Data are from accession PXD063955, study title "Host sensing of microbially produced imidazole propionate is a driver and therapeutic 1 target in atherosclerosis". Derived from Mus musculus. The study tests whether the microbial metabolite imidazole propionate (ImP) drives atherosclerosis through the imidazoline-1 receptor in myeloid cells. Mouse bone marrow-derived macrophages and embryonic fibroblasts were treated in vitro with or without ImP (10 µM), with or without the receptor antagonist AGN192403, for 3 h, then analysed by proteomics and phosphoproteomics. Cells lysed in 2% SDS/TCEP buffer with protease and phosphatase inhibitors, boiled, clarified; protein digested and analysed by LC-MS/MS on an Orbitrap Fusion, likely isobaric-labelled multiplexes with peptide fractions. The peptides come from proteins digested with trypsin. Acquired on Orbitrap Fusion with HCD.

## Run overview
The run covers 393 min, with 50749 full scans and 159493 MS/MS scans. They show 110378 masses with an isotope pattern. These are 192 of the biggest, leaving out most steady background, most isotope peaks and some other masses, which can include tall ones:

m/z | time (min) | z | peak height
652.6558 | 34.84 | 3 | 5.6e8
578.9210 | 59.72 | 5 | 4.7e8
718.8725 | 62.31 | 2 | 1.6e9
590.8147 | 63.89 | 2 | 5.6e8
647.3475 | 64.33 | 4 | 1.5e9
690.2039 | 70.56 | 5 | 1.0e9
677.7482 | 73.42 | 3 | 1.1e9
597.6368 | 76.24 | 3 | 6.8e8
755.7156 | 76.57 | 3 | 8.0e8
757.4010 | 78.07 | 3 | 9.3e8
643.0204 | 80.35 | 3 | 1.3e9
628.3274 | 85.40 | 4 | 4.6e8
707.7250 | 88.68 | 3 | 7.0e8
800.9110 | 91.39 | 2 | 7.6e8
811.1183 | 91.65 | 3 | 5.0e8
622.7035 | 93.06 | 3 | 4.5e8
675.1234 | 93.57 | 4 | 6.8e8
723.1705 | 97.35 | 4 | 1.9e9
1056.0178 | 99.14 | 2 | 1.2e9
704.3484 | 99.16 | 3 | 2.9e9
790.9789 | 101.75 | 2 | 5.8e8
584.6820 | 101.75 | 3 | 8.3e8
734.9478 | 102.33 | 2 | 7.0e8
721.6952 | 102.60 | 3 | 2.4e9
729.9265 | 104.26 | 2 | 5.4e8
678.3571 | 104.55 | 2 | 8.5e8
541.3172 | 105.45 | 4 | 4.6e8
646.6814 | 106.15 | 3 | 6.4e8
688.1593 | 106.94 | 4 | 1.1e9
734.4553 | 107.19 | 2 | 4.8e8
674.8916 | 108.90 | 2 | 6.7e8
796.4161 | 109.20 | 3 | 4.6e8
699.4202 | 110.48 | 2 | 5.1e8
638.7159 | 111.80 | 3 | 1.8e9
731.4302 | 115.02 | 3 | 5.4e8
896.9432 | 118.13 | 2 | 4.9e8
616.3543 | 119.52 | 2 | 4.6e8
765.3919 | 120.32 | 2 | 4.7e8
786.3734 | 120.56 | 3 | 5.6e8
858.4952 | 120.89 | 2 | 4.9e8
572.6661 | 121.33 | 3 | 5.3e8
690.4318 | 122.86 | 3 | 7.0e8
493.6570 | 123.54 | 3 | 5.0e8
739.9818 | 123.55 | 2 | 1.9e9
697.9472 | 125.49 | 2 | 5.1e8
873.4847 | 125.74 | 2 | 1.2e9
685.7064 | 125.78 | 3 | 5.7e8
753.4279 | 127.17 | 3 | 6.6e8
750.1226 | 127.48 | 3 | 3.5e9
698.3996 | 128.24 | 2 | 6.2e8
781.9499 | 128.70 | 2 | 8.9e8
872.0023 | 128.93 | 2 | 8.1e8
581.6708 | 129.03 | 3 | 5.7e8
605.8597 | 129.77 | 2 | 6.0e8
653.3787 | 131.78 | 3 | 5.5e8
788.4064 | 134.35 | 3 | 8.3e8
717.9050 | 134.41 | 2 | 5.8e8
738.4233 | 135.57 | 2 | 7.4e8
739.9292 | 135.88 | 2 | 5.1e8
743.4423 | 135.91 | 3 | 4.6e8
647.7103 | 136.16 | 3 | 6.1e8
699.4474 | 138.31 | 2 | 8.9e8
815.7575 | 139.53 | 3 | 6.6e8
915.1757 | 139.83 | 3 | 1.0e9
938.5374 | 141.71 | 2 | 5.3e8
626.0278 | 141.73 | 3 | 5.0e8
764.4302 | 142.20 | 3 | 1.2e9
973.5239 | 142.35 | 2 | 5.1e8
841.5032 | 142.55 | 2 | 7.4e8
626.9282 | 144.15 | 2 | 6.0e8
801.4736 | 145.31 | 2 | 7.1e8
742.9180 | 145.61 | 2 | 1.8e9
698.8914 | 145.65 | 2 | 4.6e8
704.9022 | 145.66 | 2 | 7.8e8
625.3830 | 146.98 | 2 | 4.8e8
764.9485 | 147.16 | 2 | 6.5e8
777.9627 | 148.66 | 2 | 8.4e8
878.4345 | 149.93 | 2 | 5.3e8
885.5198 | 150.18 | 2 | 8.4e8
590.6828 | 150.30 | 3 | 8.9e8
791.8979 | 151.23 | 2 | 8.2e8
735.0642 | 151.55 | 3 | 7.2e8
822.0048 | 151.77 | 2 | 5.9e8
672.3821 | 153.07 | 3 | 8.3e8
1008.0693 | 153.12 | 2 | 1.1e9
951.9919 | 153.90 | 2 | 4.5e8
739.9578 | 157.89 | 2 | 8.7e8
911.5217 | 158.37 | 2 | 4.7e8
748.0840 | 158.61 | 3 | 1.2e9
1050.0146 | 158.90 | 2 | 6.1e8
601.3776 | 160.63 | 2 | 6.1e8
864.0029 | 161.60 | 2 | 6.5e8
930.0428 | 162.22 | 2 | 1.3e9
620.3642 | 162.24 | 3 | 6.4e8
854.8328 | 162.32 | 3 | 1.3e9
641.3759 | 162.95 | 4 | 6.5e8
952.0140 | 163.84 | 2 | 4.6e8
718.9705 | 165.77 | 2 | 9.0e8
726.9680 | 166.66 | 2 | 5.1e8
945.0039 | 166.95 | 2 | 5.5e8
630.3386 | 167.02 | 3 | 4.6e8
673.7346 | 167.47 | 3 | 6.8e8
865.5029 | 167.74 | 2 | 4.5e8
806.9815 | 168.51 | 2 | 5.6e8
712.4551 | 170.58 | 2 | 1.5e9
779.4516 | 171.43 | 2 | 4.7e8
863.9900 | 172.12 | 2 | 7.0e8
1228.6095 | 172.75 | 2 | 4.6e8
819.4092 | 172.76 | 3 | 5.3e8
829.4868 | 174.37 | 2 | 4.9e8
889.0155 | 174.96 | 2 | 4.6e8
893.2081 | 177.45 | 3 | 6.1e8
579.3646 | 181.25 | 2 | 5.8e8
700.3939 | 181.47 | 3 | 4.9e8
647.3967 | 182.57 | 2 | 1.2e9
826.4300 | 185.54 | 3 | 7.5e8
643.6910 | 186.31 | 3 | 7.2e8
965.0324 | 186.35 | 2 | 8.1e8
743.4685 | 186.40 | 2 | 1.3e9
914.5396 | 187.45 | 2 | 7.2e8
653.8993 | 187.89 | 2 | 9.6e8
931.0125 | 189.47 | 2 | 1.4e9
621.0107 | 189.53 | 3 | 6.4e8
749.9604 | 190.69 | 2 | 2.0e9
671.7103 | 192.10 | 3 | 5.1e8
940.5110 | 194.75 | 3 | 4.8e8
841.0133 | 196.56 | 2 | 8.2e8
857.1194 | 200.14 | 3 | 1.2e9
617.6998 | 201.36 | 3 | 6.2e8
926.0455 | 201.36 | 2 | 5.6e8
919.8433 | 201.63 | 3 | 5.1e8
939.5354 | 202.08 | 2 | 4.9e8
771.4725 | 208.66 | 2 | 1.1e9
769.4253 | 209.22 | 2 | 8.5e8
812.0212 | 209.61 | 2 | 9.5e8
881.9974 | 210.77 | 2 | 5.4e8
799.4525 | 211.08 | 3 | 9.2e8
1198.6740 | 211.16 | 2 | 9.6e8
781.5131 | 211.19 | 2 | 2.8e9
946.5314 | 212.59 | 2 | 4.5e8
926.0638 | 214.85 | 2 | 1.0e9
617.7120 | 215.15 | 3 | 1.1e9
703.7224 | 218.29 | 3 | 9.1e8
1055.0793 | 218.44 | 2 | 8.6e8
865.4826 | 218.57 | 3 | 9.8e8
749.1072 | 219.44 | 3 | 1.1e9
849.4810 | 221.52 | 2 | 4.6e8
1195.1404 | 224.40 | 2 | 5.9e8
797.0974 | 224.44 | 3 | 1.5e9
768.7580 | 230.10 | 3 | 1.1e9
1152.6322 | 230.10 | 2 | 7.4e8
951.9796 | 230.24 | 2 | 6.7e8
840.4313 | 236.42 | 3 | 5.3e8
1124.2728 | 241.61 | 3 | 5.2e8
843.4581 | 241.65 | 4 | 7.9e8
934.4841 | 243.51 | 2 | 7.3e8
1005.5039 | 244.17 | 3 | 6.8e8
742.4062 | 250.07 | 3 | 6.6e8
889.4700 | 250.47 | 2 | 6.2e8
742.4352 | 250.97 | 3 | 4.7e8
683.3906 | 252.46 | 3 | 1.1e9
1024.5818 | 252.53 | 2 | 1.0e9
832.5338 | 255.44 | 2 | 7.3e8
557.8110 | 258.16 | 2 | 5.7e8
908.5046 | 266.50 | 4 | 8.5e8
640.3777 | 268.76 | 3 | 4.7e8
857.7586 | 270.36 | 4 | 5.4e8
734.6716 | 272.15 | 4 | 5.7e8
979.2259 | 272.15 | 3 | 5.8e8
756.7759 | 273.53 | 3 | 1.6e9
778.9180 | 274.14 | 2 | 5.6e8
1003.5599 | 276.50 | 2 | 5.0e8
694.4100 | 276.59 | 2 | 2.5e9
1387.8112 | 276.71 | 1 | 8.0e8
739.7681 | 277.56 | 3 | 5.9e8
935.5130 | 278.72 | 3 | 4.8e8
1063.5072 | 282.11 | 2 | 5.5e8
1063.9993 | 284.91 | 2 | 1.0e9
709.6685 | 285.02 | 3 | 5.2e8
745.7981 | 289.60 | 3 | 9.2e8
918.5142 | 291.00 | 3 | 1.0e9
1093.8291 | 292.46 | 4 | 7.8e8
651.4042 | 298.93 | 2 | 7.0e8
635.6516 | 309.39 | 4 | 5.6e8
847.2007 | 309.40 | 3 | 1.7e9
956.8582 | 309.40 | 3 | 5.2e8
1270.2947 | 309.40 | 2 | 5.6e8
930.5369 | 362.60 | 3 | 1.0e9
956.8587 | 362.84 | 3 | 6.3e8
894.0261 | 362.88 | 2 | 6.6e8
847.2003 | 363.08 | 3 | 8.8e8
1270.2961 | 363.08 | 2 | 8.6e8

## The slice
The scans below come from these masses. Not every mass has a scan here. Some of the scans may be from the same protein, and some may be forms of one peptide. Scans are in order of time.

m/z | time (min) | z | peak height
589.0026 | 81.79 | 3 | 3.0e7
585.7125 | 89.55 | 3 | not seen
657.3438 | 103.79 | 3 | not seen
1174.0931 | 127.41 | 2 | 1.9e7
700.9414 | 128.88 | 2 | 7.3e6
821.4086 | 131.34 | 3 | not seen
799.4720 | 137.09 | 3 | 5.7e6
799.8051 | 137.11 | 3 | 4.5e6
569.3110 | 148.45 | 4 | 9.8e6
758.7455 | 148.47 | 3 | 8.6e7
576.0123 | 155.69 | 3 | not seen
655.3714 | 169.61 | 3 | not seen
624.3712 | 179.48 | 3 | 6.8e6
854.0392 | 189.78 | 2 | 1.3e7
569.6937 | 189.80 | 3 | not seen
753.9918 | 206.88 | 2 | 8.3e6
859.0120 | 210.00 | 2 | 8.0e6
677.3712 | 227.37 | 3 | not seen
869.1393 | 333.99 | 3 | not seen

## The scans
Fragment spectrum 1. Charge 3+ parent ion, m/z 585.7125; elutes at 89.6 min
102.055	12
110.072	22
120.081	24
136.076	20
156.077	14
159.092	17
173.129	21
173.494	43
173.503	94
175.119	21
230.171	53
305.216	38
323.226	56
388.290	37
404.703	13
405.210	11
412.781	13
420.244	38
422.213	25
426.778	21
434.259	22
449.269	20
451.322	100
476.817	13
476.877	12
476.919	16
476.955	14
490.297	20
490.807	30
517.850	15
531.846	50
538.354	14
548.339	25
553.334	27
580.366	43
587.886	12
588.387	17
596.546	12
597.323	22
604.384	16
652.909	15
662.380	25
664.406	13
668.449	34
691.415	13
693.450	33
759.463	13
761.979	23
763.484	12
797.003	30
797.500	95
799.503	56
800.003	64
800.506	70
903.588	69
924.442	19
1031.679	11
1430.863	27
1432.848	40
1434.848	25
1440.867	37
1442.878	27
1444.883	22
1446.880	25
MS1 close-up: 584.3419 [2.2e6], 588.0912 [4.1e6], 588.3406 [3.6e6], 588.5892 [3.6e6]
Candidate: [TMTpro]-DK[TMTpro]LPLEK[TMTpro] 0.95
Protein: Histone acetyltransferase KAT2B (Kat2b, Q9JHD1)
Peak assignments:
102.055	12	imm E
110.072	22	?
120.081	24	?
136.076	20	?
156.077	14	?
159.092	17	?
173.129	21	?
173.494	43	?
173.503	94	?
175.119	21	?
230.171	53	?
305.216	38	cleaved tag
323.226	56	?
388.290	37	?
404.703	13	?
405.210	11	?
412.781	13	?
420.244	38	b1
422.213	25	?
426.778	21	b2++
434.259	22	?
449.269	20	?
451.322	100	y1
476.817	13	?
476.877	12	?
476.919	16	?
476.955	14	?
490.297	20	?
490.807	30	?
517.850	15	?
531.846	50	b4++
538.354	14	?
548.339	25	?
553.334	27	?
580.366	43	y2
587.886	12	?
588.387	17	b5++
596.546	12	?
597.323	22	?
604.384	16	?
652.909	15	b6++
662.380	25	?
664.406	13	?
668.449	34	y6++
691.415	13	?
693.450	33	y3
759.463	13	?
761.979	23	?
763.484	12	?
797.003	30	?
797.500	95	?
799.503	56	?
800.003	64	?
800.506	70	?
903.588	69	y5
924.442	19	?
1031.679	11	?
1430.863	27	?
1432.848	40	?
1434.848	25	?
1440.867	37	?
1442.878	27	?
1444.883	22	?
1446.880	25	?

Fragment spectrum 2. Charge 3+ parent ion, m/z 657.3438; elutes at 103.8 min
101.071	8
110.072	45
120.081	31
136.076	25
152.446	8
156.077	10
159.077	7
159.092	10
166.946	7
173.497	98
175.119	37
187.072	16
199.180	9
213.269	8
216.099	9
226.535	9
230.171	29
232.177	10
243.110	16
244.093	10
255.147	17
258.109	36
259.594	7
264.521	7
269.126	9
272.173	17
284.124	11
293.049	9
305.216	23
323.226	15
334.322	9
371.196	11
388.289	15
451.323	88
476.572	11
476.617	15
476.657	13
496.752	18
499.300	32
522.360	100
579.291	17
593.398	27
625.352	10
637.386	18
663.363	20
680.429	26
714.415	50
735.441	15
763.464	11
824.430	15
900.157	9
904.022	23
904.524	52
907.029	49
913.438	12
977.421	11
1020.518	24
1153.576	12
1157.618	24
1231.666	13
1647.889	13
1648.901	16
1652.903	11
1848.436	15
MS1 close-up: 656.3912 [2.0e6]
Candidate: ADALQAGASQFETSAAK[TMTpro] 0.99
Protein: Vesicle-associated membrane protein 3 (Vamp3, P63024) (or a close relative)
Peak assignments:
101.071	8	imm Q
110.072	45	?
120.081	31	imm F
136.076	25	?
152.446	8	?
156.077	10	?
159.077	7	a2
159.092	10	?
166.946	7	?
173.497	98	?
175.119	37	?
187.072	16	b2
199.180	9	?
213.269	8	?
216.099	9	GAS internal
226.535	9	?
230.171	29	?
232.177	10	?
243.110	16	?
244.093	10	?
255.147	17	?
258.109	36	b3
259.594	7	?
264.521	7	?
269.126	9	?
272.173	17	?
284.124	11	?
293.049	9	?
305.216	23	cleaved tag
323.226	15	?
334.322	9	?
371.196	11	b4
388.289	15	?
451.323	88	y1
476.572	11	?
476.617	15	?
476.657	13	?
496.752	18	?
499.300	32	?
522.360	100	y2
579.291	17	?
593.398	27	y3
625.352	10	?
637.386	18	?
663.363	20	y10-H2O++
680.429	26	y4
714.415	50	?
735.441	15	?
763.464	11	y5-H2O
824.430	15	?
900.157	9	?
904.022	23	?
904.524	52	?
907.029	49	?
913.438	12	b10
977.421	11	?
1020.518	24	?
1153.576	12	?
1157.618	24	?
1231.666	13	?
1647.889	13	?
1648.901	16	?
1652.903	11	?
1848.436	15	?

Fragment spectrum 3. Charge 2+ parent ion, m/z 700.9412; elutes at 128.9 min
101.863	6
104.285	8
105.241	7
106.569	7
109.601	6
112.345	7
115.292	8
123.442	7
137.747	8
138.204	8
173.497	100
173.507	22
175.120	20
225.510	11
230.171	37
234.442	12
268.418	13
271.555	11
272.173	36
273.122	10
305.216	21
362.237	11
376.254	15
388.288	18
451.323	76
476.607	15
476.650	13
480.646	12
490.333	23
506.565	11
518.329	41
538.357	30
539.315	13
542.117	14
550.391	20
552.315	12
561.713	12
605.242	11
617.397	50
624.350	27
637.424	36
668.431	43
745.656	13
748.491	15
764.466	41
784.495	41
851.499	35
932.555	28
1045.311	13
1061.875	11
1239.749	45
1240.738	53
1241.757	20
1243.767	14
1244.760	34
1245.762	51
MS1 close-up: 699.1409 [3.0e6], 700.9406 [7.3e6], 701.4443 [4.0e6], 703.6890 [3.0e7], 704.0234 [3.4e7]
Candidate: [TMTpro]-GGVVFSVK[TMTpro] 0.99
Protein: ESF1 homolog (Esf1, Q3V1V3)
Peak assignments:
101.863	6	?
104.285	8	?
105.241	7	?
106.569	7	?
109.601	6	?
112.345	7	?
115.292	8	?
123.442	7	?
137.747	8	?
138.204	8	?
173.497	100	?
173.507	22	?
175.120	20	?
225.510	11	?
230.171	37	?
234.442	12	?
268.418	13	?
271.555	11	?
272.173	36	?
273.122	10	?
305.216	21	cleaved tag
362.237	11	b1
376.254	15	?
388.288	18	?
451.323	76	y1
476.607	15	?
476.650	13	?
480.646	12	?
490.333	23	a3
506.565	11	?
518.329	41	b3
538.357	30	?
539.315	13	?
542.117	14	?
550.391	20	y2
552.315	12	?
561.713	12	?
605.242	11	?
617.397	50	b4
624.350	27	?
637.424	36	y3
668.431	43	?
745.656	13	?
748.491	15	?
764.466	41	b5
784.495	41	y4
851.499	35	b6
932.555	28	b7-H2O
1045.311	13	?
1061.875	11	?
1239.749	45	?
1240.738	53	?
1241.757	20	?
1243.767	14	?
1244.760	34	?
1245.762	51	?

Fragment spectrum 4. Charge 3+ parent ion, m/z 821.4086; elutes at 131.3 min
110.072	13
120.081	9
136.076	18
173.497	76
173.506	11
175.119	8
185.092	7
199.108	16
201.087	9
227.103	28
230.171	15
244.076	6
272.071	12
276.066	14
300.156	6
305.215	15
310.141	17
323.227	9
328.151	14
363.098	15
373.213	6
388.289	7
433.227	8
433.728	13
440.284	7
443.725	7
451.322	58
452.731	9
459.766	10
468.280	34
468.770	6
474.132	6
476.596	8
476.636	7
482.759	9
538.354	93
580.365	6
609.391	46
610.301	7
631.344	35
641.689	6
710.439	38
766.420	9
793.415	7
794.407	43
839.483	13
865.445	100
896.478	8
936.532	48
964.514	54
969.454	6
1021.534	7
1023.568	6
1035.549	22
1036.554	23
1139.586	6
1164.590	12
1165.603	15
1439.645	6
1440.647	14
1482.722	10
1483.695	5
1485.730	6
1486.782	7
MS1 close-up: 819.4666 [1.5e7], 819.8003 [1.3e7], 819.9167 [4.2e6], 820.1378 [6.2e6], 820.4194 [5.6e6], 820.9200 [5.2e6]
Candidate: [TMTpro]-YYYAVAEC[Carbamidomethyl]DSPETASK[TMTpro] 0.99
Protein: ESF1 homolog (Esf1, Q3V1V3)
Peak assignments:
110.072	13	?
120.081	9	?
136.076	18	imm Y
173.497	76	?
173.506	11	?
175.119	8	?
185.092	7	SP internal
199.108	16	PE-CO internal
201.087	9	AE internal
227.103	28	PE internal
230.171	15	?
244.076	6	?
272.071	12	?
276.066	14	C[Carbamidomethyl]D internal
300.156	6	VAE internal
305.215	15	cleaved tag
310.141	17	PET-H2O internal
323.227	9	?
328.151	14	PET internal
363.098	15	C[Carbamidomethyl]DS internal
373.213	6	?
388.289	7	?
433.227	8	?
433.728	13	?
440.284	7	a1
443.725	7	?
451.322	58	y1
452.731	9	?
459.766	10	y6-H2O++
468.280	34	b1
468.770	6	y6++
474.132	6	?
476.596	8	?
476.636	7	?
482.759	9	?
538.354	93	y2
580.365	6	?
609.391	46	y3
610.301	7	?
631.344	35	b2
641.689	6	?
710.439	38	y4
766.420	9	?
793.415	7	?
794.407	43	b3
839.483	13	y5
865.445	100	b4
896.478	8	?
936.532	48	y6
964.514	54	b5
969.454	6	?
1021.534	7	?
1023.568	6	y7
1035.549	22	b6
1036.554	23	b6 isotope
1139.586	6	?
1164.590	12	b7
1165.603	15	b7 isotope
1439.645	6	b9
1440.647	14	?
1482.722	10	?
1483.695	5	?
1485.730	6	?
1486.782	7	?

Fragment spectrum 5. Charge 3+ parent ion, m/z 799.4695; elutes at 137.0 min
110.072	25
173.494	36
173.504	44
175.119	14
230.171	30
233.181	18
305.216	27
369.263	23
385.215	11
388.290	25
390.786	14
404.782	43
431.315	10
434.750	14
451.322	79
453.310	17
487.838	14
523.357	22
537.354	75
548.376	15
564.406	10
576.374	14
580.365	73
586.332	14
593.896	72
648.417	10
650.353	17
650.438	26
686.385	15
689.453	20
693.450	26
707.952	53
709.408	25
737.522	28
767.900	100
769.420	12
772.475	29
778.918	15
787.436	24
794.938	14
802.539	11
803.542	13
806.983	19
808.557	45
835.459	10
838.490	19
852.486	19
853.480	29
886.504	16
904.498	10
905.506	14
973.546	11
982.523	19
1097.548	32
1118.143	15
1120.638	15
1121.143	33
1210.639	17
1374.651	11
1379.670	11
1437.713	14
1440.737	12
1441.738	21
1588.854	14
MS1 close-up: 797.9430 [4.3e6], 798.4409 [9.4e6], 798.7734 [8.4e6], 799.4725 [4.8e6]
Candidate: [TMTpro]-K[TMTpro]APPALIDEC[Carbamidomethyl]IEK[TMTpro] 0.99
Protein: TBC1 domain family member 1 (Tbc1d1, Q60949)
Peak assignments:
110.072	25	?
173.494	36	?
173.504	44	?
175.119	14	?
230.171	30	?
233.181	18	?
305.216	27	cleaved tag
369.263	23	b1++
385.215	11	?
388.290	25	?
390.786	14	?
404.782	43	b2++
431.315	10	?
434.750	14	?
451.322	79	y1
453.310	17	b3++
487.838	14	?
523.357	22	?
537.354	75	b5++
548.376	15	?
564.406	10	?
576.374	14	?
580.365	73	y2
586.332	14	?
593.896	72	b6++
648.417	10	?
650.353	17	?
650.438	26	b7++
686.385	15	?
689.453	20	?
693.450	26	y3
707.952	53	b8++
709.408	25	?
737.522	28	b1
767.900	100	?
769.420	12	?
772.475	29	b9++
778.918	15	?
787.436	24	?
794.938	14	y11++
802.539	11	?
803.542	13	?
806.983	19	?
808.557	45	b2
835.459	10	?
838.490	19	?
852.486	19	b10++
853.480	29	y4
886.504	16	?
904.498	10	?
905.506	14	?
973.546	11	b12++
982.523	19	y5
1097.548	32	y6
1118.143	15	?
1120.638	15	?
1121.143	33	?
1210.639	17	y7
1374.651	11	?
1379.670	11	?
1437.713	14	?
1440.737	12	?
1441.738	21	?
1588.854	14	y11

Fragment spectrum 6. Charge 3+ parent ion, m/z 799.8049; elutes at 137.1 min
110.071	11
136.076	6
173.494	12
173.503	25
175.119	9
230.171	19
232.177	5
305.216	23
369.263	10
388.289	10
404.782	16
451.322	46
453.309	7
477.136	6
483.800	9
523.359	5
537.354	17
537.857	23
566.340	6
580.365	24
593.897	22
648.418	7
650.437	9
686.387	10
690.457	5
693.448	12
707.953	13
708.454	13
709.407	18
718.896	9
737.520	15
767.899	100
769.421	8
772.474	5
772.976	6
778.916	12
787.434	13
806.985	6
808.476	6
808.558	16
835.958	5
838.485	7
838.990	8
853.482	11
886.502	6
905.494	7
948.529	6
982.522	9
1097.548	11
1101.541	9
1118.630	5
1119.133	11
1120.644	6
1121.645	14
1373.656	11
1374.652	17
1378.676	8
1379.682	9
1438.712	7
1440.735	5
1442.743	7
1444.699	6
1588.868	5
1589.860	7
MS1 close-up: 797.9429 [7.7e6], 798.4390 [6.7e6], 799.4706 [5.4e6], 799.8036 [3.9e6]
Candidate: [TMTpro]-K[TMTpro]APPALIDEC[Carbamidomethyl]IEK[TMTpro] picked at isotope +1 0.99
Protein: TBC1 domain family member 1 (Tbc1d1, Q60949)
Peak assignments:
110.071	11	?
136.076	6	?
173.494	12	?
173.503	25	?
175.119	9	?
230.171	19	?
232.177	5	?
305.216	23	cleaved tag
369.263	10	b1++
388.289	10	?
404.782	16	b2++
451.322	46	y1
453.309	7	b3++
477.136	6	?
483.800	9	?
523.359	5	?
537.354	17	b5++
537.857	23	b5++ isotope
566.340	6	?
580.365	24	y2
593.897	22	b6++
648.418	7	?
650.437	9	b7++
686.387	10	?
690.457	5	?
693.448	12	y3
707.953	13	b8++
708.454	13	b8++ isotope
709.407	18	?
718.896	9	?
737.520	15	b1
767.899	100	?
769.421	8	?
772.474	5	b9++
772.976	6	b9++ isotope
778.916	12	?
787.434	13	?
806.985	6	?
808.476	6	?
808.558	16	b2
835.958	5	?
838.485	7	?
838.990	8	?
853.482	11	y4
886.502	6	?
905.494	7	?
948.529	6	?
982.522	9	y5
1097.548	11	y6
1101.541	9	?
1118.630	5	?
1119.133	11	?
1120.644	6	?
1121.645	14	?
1373.656	11	?
1374.652	17	?
1378.676	8	?
1379.682	9	?
1438.712	7	?
1440.735	5	?
1442.743	7	?
1444.699	6	?
1588.868	5	y11
1589.860	7	y11 isotope

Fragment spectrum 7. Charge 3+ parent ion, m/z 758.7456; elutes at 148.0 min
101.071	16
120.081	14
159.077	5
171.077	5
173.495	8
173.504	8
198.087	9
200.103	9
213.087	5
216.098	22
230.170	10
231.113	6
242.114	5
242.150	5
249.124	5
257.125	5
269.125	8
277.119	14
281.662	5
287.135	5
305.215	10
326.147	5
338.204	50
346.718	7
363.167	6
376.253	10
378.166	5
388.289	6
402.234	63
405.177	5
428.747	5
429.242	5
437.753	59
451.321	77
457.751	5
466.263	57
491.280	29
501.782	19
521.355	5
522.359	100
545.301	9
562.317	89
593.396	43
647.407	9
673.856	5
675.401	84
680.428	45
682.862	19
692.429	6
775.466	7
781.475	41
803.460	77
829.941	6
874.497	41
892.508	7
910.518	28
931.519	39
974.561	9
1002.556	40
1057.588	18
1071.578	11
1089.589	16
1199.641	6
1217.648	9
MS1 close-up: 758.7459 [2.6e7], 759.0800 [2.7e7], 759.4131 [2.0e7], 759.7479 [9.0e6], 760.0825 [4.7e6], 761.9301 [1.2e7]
Relative to scan 2, the neutral mass is about 304.21 Da heavier. The peaks in common include that scan's y1, y2, y3 and y4. Moved by the same mass: scan 2's b2 to 491.280, b3 to 562.317, b4 to 675.401, b10 to 1217.648.
Candidate: [TMTpro]-ADALQAGASQFETSAAK[TMTpro] 0.99
Protein: Vesicle-associated membrane protein 3 (Vamp3, P63024) (or a close relative)
Peak assignments:
101.071	16	imm Q
120.081	14	imm F
159.077	5	AS internal
171.077	5	?
173.495	8	?
173.504	8	?
198.087	9	SQ-H2O internal
200.103	9	QA internal
213.087	5	?
216.098	22	SQ internal
230.170	10	?
231.113	6	?
242.114	5	?
242.150	5	LQ internal
249.124	5	FE-CO internal
257.125	5	QAG internal
269.125	8	ASQ-H2O internal
277.119	14	FE internal
281.662	5	?
287.135	5	ASQ internal
305.215	10	cleaved tag
326.147	5	?
338.204	50	?
346.718	7	?
363.167	6	SQF internal
376.253	10	b1
378.166	5	FET internal
388.289	6	?
402.234	63	?
405.177	5	QFE internal
428.747	5	?
429.242	5	?
437.753	59	?
451.321	77	y1
457.751	5	?
466.263	57	?
491.280	29	b2
501.782	19	?
521.355	5	?
522.359	100	y2
545.301	9	?
562.317	89	b3
593.396	43	y3
647.407	9	a4
673.856	5	?
675.401	84	b4
680.428	45	y4
682.862	19	?
692.429	6	?
775.466	7	a5
781.475	41	y5
803.460	77	b5
829.941	6	?
874.497	41	b6
892.508	7	y6-H2O
910.518	28	y6
931.519	39	b7
974.561	9	a8
1002.556	40	b8
1057.588	18	y7
1071.578	11	b9-H2O
1089.589	16	b9
1199.641	6	b10-H2O
1217.648	9	b10

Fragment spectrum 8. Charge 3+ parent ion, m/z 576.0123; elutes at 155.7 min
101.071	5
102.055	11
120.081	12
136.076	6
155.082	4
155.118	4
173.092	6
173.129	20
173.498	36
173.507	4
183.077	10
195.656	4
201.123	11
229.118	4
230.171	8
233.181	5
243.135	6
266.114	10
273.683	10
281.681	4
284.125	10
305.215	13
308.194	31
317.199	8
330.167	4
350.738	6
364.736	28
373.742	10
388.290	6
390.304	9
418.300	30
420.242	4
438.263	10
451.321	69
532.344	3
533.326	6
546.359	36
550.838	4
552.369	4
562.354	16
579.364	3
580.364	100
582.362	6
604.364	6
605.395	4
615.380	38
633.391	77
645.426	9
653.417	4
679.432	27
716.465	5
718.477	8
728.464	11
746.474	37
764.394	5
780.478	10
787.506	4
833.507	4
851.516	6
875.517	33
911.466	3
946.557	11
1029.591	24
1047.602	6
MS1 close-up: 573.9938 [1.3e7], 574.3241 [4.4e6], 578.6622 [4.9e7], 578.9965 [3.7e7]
Candidate: [TMTpro]-IQSLEATVEK[TMTpro] 0.99
Protein: TBC1 domain family member 1 (Tbc1d1, Q60949)
Peak assignments:
101.071	5	imm Q
102.055	11	imm E
120.081	12	?
136.076	6	?
155.082	4	AT-H2O internal
155.118	4	?
173.092	6	AT internal
173.129	20	SL-CO internal
173.498	36	?
173.507	4	?
183.077	10	?
195.656	4	?
201.123	11	SL internal
229.118	4	VE internal
230.171	8	?
233.181	5	?
243.135	6	LE internal
266.114	10	?
273.683	10	?
281.681	4	y2-H2O++
284.125	10	?
305.215	13	cleaved tag
308.194	31	?
317.199	8	?
330.167	4	SLE internal
350.738	6	?
364.736	28	?
373.742	10	?
388.290	6	?
390.304	9	a1
418.300	30	b1
420.242	4	?
438.263	10	?
451.321	69	y1
532.344	3	?
533.326	6	?
546.359	36	b2
550.838	4	?
552.369	4	?
562.354	16	y2-H2O
579.364	3	?
580.364	100	y2
582.362	6	?
604.364	6	?
605.395	4	a3
615.380	38	b3-H2O
633.391	77	b3
645.426	9	?
653.417	4	?
679.432	27	y3
716.465	5	?
718.477	8	a4
728.464	11	b4-H2O
746.474	37	b4
764.394	5	?
780.478	10	y4
787.506	4	?
833.507	4	y5-H2O
851.516	6	y5
875.517	33	b5
911.466	3	?
946.557	11	b6
1029.591	24	b7-H2O
1047.602	6	b7

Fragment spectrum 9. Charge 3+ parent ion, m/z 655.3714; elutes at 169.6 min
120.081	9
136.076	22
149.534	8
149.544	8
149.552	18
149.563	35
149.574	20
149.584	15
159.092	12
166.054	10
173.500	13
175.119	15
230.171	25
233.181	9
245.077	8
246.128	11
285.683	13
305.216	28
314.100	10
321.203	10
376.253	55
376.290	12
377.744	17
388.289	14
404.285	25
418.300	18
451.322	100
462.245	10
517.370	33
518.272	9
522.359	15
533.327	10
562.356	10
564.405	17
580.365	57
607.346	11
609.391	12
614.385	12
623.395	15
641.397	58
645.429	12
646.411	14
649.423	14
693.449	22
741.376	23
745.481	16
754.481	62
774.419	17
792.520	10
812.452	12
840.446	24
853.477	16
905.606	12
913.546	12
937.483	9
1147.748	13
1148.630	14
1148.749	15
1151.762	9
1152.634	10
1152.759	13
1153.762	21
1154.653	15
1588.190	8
Against scan 5, the neutral mass is about 432.29 Da lighter. Shared peaks include that scan's y1, y2, y3 and y4. Moved by the same mass: that scan's b2 to 376.253 (b1 here).
Candidate: [TMTpro]-APPALIDEC[Carbamidomethyl]IEK[TMTpro] 0.99
Protein: TBC1 domain family member 1 (Tbc1d1, Q60949)
Peak assignments:
120.081	9	?
136.076	22	?
149.534	8	?
149.544	8	?
149.552	18	?
149.563	35	?
149.574	20	?
149.584	15	?
159.092	12	?
166.054	10	?
173.500	13	?
175.119	15	?
230.171	25	?
233.181	9	?
245.077	8	?
246.128	11	?
285.683	13	?
305.216	28	cleaved tag
314.100	10	?
321.203	10	?
376.253	55	b1
376.290	12	?
377.744	17	?
388.289	14	?
404.285	25	?
418.300	18	?
451.322	100	y1
462.245	10	?
517.370	33	?
518.272	9	?
522.359	15	?
533.327	10	?
562.356	10	y2-H2O
564.405	17	?
580.365	57	y2
607.346	11	PPALID internal
609.391	12	?
614.385	12	?
623.395	15	?
641.397	58	b4
645.429	12	?
646.411	14	?
649.423	14	?
693.449	22	y3
741.376	23	?
745.481	16	?
754.481	62	b5
774.419	17	?
792.520	10	?
812.452	12	?
840.446	24	?
853.477	16	y4
905.606	12	?
913.546	12	?
937.483	9	?
1147.748	13	?
1148.630	14	?
1148.749	15	?
1151.762	9	?
1152.634	10	?
1152.759	13	?
1153.762	21	?
1154.653	15	?
1588.190	8	?

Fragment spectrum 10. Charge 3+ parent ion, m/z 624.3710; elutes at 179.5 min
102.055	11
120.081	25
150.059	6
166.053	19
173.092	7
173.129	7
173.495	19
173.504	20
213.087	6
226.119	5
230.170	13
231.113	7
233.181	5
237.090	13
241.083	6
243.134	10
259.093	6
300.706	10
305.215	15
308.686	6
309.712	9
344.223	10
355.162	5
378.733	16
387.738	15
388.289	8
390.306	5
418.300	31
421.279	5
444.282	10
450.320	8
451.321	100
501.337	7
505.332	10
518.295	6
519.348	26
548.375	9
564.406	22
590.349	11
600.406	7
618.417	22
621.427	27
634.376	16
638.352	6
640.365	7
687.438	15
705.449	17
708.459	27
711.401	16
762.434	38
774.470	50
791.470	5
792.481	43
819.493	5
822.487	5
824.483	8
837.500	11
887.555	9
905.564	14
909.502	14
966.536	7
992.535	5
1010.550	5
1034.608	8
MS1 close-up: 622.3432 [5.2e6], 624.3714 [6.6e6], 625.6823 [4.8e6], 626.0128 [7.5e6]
Candidate: [TMTpro]-VTLSSMGRNGLK[TMTpro] 0.95
Protein: Complement C4-A (C4a, A0AAQ4VMX2) (or a close relative)
Peak assignments:
102.055	11	?
120.081	25	?
150.059	6	?
166.053	19	?
173.092	7	?
173.129	7	?
173.495	19	?
173.504	20	?
213.087	6	?
226.119	5	?
230.170	13	?
231.113	7	?
233.181	5	?
237.090	13	?
241.083	6	?
243.134	10	?
259.093	6	?
300.706	10	?
305.215	15	cleaved tag
308.686	6	?
309.712	9	?
344.223	10	?
355.162	5	?
378.733	16	?
387.738	15	?
388.289	8	?
390.306	5	?
418.300	31	?
421.279	5	?
444.282	10	?
450.320	8	?
451.321	100	y1
501.337	7	?
505.332	10	b2
518.295	6	?
519.348	26	?
548.375	9	?
564.406	22	y2
590.349	11	?
600.406	7	b3-H2O
618.417	22	b3
621.427	27	y3
634.376	16	?
638.352	6	?
640.365	7	?
687.438	15	b4-H2O
705.449	17	b4
708.459	27	?
711.401	16	?
762.434	38	?
774.470	50	b5-H2O
791.470	5	?
792.481	43	b5
819.493	5	?
822.487	5	?
824.483	8	?
837.500	11	?
887.555	9	?
905.564	14	?
909.502	14	?
966.536	7	?
992.535	5	?
1010.550	5	?
1034.608	8	?

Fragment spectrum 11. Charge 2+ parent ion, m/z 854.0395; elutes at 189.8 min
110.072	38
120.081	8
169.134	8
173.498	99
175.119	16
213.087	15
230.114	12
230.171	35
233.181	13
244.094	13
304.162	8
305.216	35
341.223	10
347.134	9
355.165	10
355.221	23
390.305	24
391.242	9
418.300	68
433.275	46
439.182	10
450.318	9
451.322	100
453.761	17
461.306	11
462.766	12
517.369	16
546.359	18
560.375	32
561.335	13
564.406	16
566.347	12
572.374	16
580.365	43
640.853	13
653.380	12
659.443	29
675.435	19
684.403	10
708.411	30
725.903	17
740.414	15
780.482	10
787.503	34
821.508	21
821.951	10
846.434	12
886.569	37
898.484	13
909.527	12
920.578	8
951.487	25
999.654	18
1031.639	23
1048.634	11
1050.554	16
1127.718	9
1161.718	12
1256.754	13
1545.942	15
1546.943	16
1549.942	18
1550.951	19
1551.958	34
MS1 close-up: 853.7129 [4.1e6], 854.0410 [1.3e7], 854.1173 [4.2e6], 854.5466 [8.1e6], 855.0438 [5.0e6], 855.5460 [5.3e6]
Candidate: [TMTpro]-QLLQVIQEK[TMTpro] 0.99
Protein: ESF1 homolog (Esf1, Q3V1V3)
Peak assignments:
110.072	38	?
120.081	8	?
169.134	8	?
173.498	99	?
175.119	16	?
213.087	15	?
230.114	12	?
230.171	35	?
233.181	13	?
244.094	13	?
304.162	8	?
305.216	35	cleaved tag
341.223	10	?
347.134	9	?
355.165	10	?
355.221	23	?
390.305	24	?
391.242	9	?
418.300	68	?
433.275	46	b1
439.182	10	?
450.318	9	?
451.322	100	y1
453.761	17	?
461.306	11	?
462.766	12	?
517.369	16	?
546.359	18	b2
560.375	32	?
561.335	13	?
564.406	16	?
566.347	12	?
572.374	16	?
580.365	43	y2
640.853	13	?
653.380	12	?
659.443	29	b3
675.435	19	?
684.403	10	?
708.411	30	?
725.903	17	?
740.414	15	?
780.482	10	?
787.503	34	b4
821.508	21	y4
821.951	10	?
846.434	12	?
886.569	37	b5
898.484	13	?
909.527	12	?
920.578	8	y5
951.487	25	?
999.654	18	b6
1031.639	23	?
1048.634	11	y6
1050.554	16	?
1127.718	9	b7
1161.718	12	y7
1256.754	13	b8
1545.942	15	?
1546.943	16	?
1549.942	18	?
1550.951	19	?
1551.958	34	?

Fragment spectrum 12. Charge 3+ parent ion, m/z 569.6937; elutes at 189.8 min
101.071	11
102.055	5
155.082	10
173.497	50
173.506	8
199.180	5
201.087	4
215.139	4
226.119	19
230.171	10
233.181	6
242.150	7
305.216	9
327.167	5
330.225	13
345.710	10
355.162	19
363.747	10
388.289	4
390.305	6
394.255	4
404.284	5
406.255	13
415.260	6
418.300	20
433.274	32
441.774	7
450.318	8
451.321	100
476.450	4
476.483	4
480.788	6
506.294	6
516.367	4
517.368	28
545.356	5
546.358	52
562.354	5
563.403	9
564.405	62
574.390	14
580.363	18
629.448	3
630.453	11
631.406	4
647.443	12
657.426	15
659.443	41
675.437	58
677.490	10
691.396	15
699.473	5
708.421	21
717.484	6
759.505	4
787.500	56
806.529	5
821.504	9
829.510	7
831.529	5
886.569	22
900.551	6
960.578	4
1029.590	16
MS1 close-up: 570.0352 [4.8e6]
The same neutral mass as scan 11, in a different charge state and at about the same time. Shared peaks include that scan's b1, b2, b3, b4, b5, y1, y2 and y4.
Candidate: [TMTpro]-QLLQVIQEK[TMTpro] 0.99
Protein: ESF1 homolog (Esf1, Q3V1V3)
Peak assignments:
101.071	11	imm Q
102.055	5	imm E
155.082	10	?
173.497	50	?
173.506	8	?
199.180	5	?
201.087	4	?
215.139	4	?
226.119	19	?
230.171	10	?
233.181	6	?
242.150	7	?
305.216	9	cleaved tag
327.167	5	?
330.225	13	?
345.710	10	y3-H2O++
355.162	19	?
363.747	10	?
388.289	4	?
390.305	6	?
394.255	4	?
404.284	5	?
406.255	13	?
415.260	6	?
418.300	20	?
433.274	32	b1
441.774	7	?
450.318	8	?
451.321	100	y1
476.450	4	?
476.483	4	?
480.788	6	?
506.294	6	?
516.367	4	?
517.368	28	?
545.356	5	?
546.358	52	b2
562.354	5	y2-H2O
563.403	9	?
564.405	62	?
574.390	14	?
580.363	18	y2
629.448	3	?
630.453	11	?
631.406	4	?
647.443	12	?
657.426	15	?
659.443	41	b3
675.437	58	?
677.490	10	?
691.396	15	y3-NH3
699.473	5	?
708.421	21	y3
717.484	6	?
759.505	4	a4
787.500	56	b4
806.529	5	?
821.504	9	y4
829.510	7	?
831.529	5	?
886.569	22	b5
900.551	6	?
960.578	4	?
1029.590	16	?
Probably mixed in: [TMTpro]-LVGTPGAELLK[TMTpro]/3 at m/z 569.36, with b2 at 517.368; y2 at 564.405; b3 at 574.390; b4 at 675.437; y3 at 677.490; y4 at 806.529; b6 at 829.510; b7 at 900.551; b8 at 1029.590

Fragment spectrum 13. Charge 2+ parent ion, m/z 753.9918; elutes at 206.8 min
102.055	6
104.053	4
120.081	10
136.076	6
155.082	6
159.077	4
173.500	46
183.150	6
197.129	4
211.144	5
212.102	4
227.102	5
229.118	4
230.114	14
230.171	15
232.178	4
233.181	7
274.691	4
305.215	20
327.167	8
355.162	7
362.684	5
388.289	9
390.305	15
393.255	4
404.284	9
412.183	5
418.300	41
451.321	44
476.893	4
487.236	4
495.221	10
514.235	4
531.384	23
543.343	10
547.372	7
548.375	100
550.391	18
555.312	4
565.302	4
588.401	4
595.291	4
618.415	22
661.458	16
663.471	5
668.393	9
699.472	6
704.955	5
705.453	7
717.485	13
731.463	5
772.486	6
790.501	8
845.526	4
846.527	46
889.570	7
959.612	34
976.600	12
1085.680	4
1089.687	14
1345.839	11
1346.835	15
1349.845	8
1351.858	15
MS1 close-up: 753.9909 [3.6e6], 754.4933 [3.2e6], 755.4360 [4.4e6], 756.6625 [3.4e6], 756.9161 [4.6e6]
Candidate: [TMTpro]-ILSVELPK[TMTpro] 0.99
Protein: DNA replication complex GINS protein PSF3 (Gins3, Q9CY94)
Peak assignments:
102.055	6	imm E
104.053	4	?
120.081	10	?
136.076	6	?
155.082	6	?
159.077	4	?
173.500	46	?
183.150	6	LP-CO internal
197.129	4	?
211.144	5	LP internal
212.102	4	?
227.102	5	?
229.118	4	VE internal
230.114	14	?
230.171	15	?
232.178	4	?
233.181	7	?
274.691	4	?
305.215	20	cleaved tag
327.167	8	?
355.162	7	?
362.684	5	?
388.289	9	?
390.305	15	a1
393.255	4	?
404.284	9	?
412.183	5	?
418.300	41	b1
451.321	44	y1
476.893	4	?
487.236	4	?
495.221	10	?
514.235	4	?
531.384	23	b2
543.343	10	?
547.372	7	?
548.375	100	y2
550.391	18	?
555.312	4	?
565.302	4	?
588.401	4	?
595.291	4	?
618.415	22	b3
661.458	16	y3
663.471	5	?
668.393	9	?
699.472	6	b4-H2O
704.955	5	?
705.453	7	?
717.485	13	b4
731.463	5	?
772.486	6	y4-H2O
790.501	8	y4
845.526	4	?
846.527	46	b5
889.570	7	y5
959.612	34	b6
976.600	12	y6
1085.680	4	?
1089.687	14	y7
1345.839	11	?
1346.835	15	?
1349.845	8	?
1351.858	15	?

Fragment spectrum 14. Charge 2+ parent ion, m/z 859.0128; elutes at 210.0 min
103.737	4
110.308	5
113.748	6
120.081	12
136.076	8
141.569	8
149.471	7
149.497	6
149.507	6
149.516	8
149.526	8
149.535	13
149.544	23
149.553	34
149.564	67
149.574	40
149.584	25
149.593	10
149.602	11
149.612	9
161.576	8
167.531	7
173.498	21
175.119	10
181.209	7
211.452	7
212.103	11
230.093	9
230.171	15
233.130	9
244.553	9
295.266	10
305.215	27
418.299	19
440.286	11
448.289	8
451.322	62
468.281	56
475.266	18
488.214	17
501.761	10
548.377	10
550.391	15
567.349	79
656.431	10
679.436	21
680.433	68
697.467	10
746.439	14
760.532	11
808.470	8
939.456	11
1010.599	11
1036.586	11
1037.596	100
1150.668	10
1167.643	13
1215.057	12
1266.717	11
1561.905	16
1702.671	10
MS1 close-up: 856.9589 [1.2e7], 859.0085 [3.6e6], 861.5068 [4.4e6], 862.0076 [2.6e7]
Candidate: [TMTpro]-YVLPNFEVK[TMTpro] 0.99
Protein: Complement C4-A (C4a, A0AAQ4VMX2) (or a close relative)
Peak assignments:
103.737	4	?
110.308	5	?
113.748	6	?
120.081	12	imm F
136.076	8	imm Y
141.569	8	?
149.471	7	?
149.497	6	?
149.507	6	?
149.516	8	?
149.526	8	?
149.535	13	?
149.544	23	?
149.553	34	?
149.564	67	?
149.574	40	?
149.584	25	?
149.593	10	?
149.602	11	?
149.612	9	?
161.576	8	?
167.531	7	?
173.498	21	?
175.119	10	?
181.209	7	?
211.452	7	?
212.103	11	PN internal
230.093	9	?
230.171	15	?
233.130	9	?
244.553	9	?
295.266	10	?
305.215	27	cleaved tag
418.299	19	?
440.286	11	a1
448.289	8	?
451.322	62	y1
468.281	56	b1
475.266	18	?
488.214	17	PNFE internal
501.761	10	?
548.377	10	?
550.391	15	y2
567.349	79	b2
656.431	10	?
679.436	21	y3
680.433	68	b3
697.467	10	?
746.439	14	?
760.532	11	?
808.470	8	?
939.456	11	?
1010.599	11	?
1036.586	11	?
1037.596	100	y6
1150.668	10	?
1167.643	13	b7
1215.057	12	?
1266.717	11	b8
1561.905	16	?
1702.671	10	?

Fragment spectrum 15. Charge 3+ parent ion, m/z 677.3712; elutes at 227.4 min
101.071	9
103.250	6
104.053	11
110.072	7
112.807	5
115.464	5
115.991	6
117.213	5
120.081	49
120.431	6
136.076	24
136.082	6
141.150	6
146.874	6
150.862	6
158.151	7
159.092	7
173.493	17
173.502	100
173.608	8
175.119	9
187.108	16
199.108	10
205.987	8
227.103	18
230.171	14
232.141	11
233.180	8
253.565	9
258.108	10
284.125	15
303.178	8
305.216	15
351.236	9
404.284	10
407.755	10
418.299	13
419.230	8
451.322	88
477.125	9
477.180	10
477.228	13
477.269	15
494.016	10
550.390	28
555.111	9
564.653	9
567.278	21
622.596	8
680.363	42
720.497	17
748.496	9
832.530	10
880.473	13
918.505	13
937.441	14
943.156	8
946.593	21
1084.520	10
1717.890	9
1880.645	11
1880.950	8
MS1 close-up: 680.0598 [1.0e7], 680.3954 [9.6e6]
Candidate: [TMTpro]-DM[Oxidation]LPC[Carbamidomethyl]FPEGLVK[TMTpro] 0.99
Protein: RRP12-like protein (Rrp12, Q6P5B0)
Peak assignments:
101.071	9	?
103.250	6	?
104.053	11	imm M
110.072	7	?
112.807	5	?
115.464	5	?
115.991	6	?
117.213	5	?
120.081	49	imm F
120.431	6	?
136.076	24	?
136.082	6	?
141.150	6	?
146.874	6	?
150.862	6	?
158.151	7	?
159.092	7	?
173.493	17	?
173.502	100	?
173.608	8	?
175.119	9	?
187.108	16	?
199.108	10	?
205.987	8	?
227.103	18	?
230.171	14	?
232.141	11	?
233.180	8	?
253.565	9	?
258.108	10	?
284.125	15	PEG internal
303.178	8	?
305.216	15	cleaved tag
351.236	9	?
404.284	10	?
407.755	10	?
418.299	13	?
419.230	8	?
451.322	88	y1
477.125	9	?
477.180	10	?
477.228	13	?
477.269	15	?
494.016	10	?
550.390	28	y2
555.111	9	?
564.653	9	?
567.278	21	b2
622.596	8	?
680.363	42	b3
720.497	17	y4
748.496	9	?
832.530	10	?
880.473	13	?
918.505	13	?
937.441	14	b5
943.156	8	?
946.593	21	y6
1084.520	10	b6
1717.890	9	?
1880.645	11	?
1880.950	8	?

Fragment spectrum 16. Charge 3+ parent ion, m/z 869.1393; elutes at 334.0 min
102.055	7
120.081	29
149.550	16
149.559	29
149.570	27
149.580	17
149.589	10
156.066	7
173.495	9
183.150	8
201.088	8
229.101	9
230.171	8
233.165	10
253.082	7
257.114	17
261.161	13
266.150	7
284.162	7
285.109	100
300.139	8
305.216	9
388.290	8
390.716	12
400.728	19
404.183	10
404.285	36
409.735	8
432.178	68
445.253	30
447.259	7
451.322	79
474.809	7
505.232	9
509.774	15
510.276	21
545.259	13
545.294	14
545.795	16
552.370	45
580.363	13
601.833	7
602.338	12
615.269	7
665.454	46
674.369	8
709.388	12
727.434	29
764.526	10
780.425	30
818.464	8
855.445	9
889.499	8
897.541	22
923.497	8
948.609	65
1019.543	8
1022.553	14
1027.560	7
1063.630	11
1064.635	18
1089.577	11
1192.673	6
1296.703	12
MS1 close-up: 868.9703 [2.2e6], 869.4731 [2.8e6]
Candidate: [TMTpro]-ERDALEAVFRFWSGGEK[TMTpro] 0.80 / [TMTpro]-VPSTEAEALASSLM[Oxidation]GLFEK[TMTpro] picked at isotope +1 0.15
The evidence is split between these peptides.
Protein: Dynein axonemal assembly factor 3 (Dnaaf3, Q3UYV8), if the peptide is right
Peak assignments (first sequence):
102.055	7	imm E
120.081	29	imm F
149.550	16	?
149.559	29	?
149.570	27	?
149.580	17	?
149.589	10	?
156.066	7	?
173.495	9	?
183.150	8	?
201.088	8	?
229.101	9	?
230.171	8	?
233.165	10	?
253.082	7	?
257.114	17	?
261.161	13	?
266.150	7	?
284.162	7	?
285.109	100	?
300.139	8	?
305.216	9	?
388.290	8	?
390.716	12	?
400.728	19	?
404.183	10	?
404.285	36	?
409.735	8	?
432.178	68	?
445.253	30	b5++
447.259	7	?
451.322	79	y1
474.809	7	?
505.232	9	?
509.774	15	b6++
510.276	21	?
545.259	13	?
545.294	14	b7++
545.795	16	b7++ isotope
552.370	45	?
580.363	13	y2
601.833	7	?
602.338	12	?
615.269	7	?
665.454	46	?
674.369	8	?
709.388	12	?
727.434	29	?
764.526	10	?
780.425	30	?
818.464	8	?
855.445	9	?
889.499	8	b5
897.541	22	?
923.497	8	?
948.609	65	?
1019.543	8	?
1022.553	14	?
1027.560	7	?
1063.630	11	?
1064.635	18	?
1089.577	11	b7
1192.673	6	?
1296.703	12	?

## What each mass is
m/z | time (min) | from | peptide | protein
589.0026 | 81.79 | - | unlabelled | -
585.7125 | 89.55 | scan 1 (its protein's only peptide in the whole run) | [TMTpro]-DK[TMTpro]LPLEK[TMTpro] | Kat2b (rests on one peptide)
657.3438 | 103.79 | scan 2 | ADALQAGASQFETSAAK[TMTpro] | Vamp3 (or a close relative)
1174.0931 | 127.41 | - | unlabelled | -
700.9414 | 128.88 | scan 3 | [TMTpro]-GGVVFSVK[TMTpro] | Esf1
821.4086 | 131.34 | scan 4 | [TMTpro]-YYYAVAEC[Carbamidomethyl]DSPETASK[TMTpro] | Esf1
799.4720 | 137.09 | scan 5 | [TMTpro]-K[TMTpro]APPALIDEC[Carbamidomethyl]IEK[TMTpro] | Tbc1d1
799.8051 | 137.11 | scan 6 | [TMTpro]-K[TMTpro]APPALIDEC[Carbamidomethyl]IEK[TMTpro] picked at isotope +1 | Tbc1d1
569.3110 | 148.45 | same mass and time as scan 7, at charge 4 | [TMTpro]-ADALQAGASQFETSAAK[TMTpro] | Vamp3 (or a close relative)
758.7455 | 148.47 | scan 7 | [TMTpro]-ADALQAGASQFETSAAK[TMTpro] | Vamp3 (or a close relative)
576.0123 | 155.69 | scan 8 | [TMTpro]-IQSLEATVEK[TMTpro] | Tbc1d1
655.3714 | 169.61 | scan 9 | [TMTpro]-APPALIDEC[Carbamidomethyl]IEK[TMTpro] | Tbc1d1
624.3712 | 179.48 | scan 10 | [TMTpro]-VTLSSMGRNGLK[TMTpro] | C4a (or a close relative)
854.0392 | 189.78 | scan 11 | [TMTpro]-QLLQVIQEK[TMTpro] | Esf1
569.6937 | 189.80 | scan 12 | [TMTpro]-QLLQVIQEK[TMTpro] | Esf1
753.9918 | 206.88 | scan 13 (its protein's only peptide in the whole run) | [TMTpro]-ILSVELPK[TMTpro] | Gins3 (rests on one peptide)
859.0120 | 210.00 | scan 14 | [TMTpro]-YVLPNFEVK[TMTpro] | C4a (or a close relative)
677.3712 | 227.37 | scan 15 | [TMTpro]-DM[Oxidation]LPC[Carbamidomethyl]FPEGLVK[TMTpro] | Rrp12
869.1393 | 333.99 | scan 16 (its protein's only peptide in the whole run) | [TMTpro]-ERDALEAVFRFWSGGEK[TMTpro] (uncertain) | Dnaaf3, if the peptide is right (rests on one peptide)

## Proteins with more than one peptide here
- Scans 3, 4, 11 and 12: 3 peptides of ESF1 homolog (Esf1, Q3V1V3). These scans cover residues 370-377, 427-442 and 578-586 of its 845 residues.
- Scans 5, 6, 8 and 9: 3 peptides of TBC1 domain family member 1 (Tbc1d1, Q60949). These scans cover residues 187-199 and 1195-1204 of its 1255 residues.
- Scans 10 and 14: 2 peptides of Complement C4-A (C4a, A0AAQ4VMX2). These scans cover residues 234-242 and 1321-1332 of its 1734 residues. Each could also come from a close relative.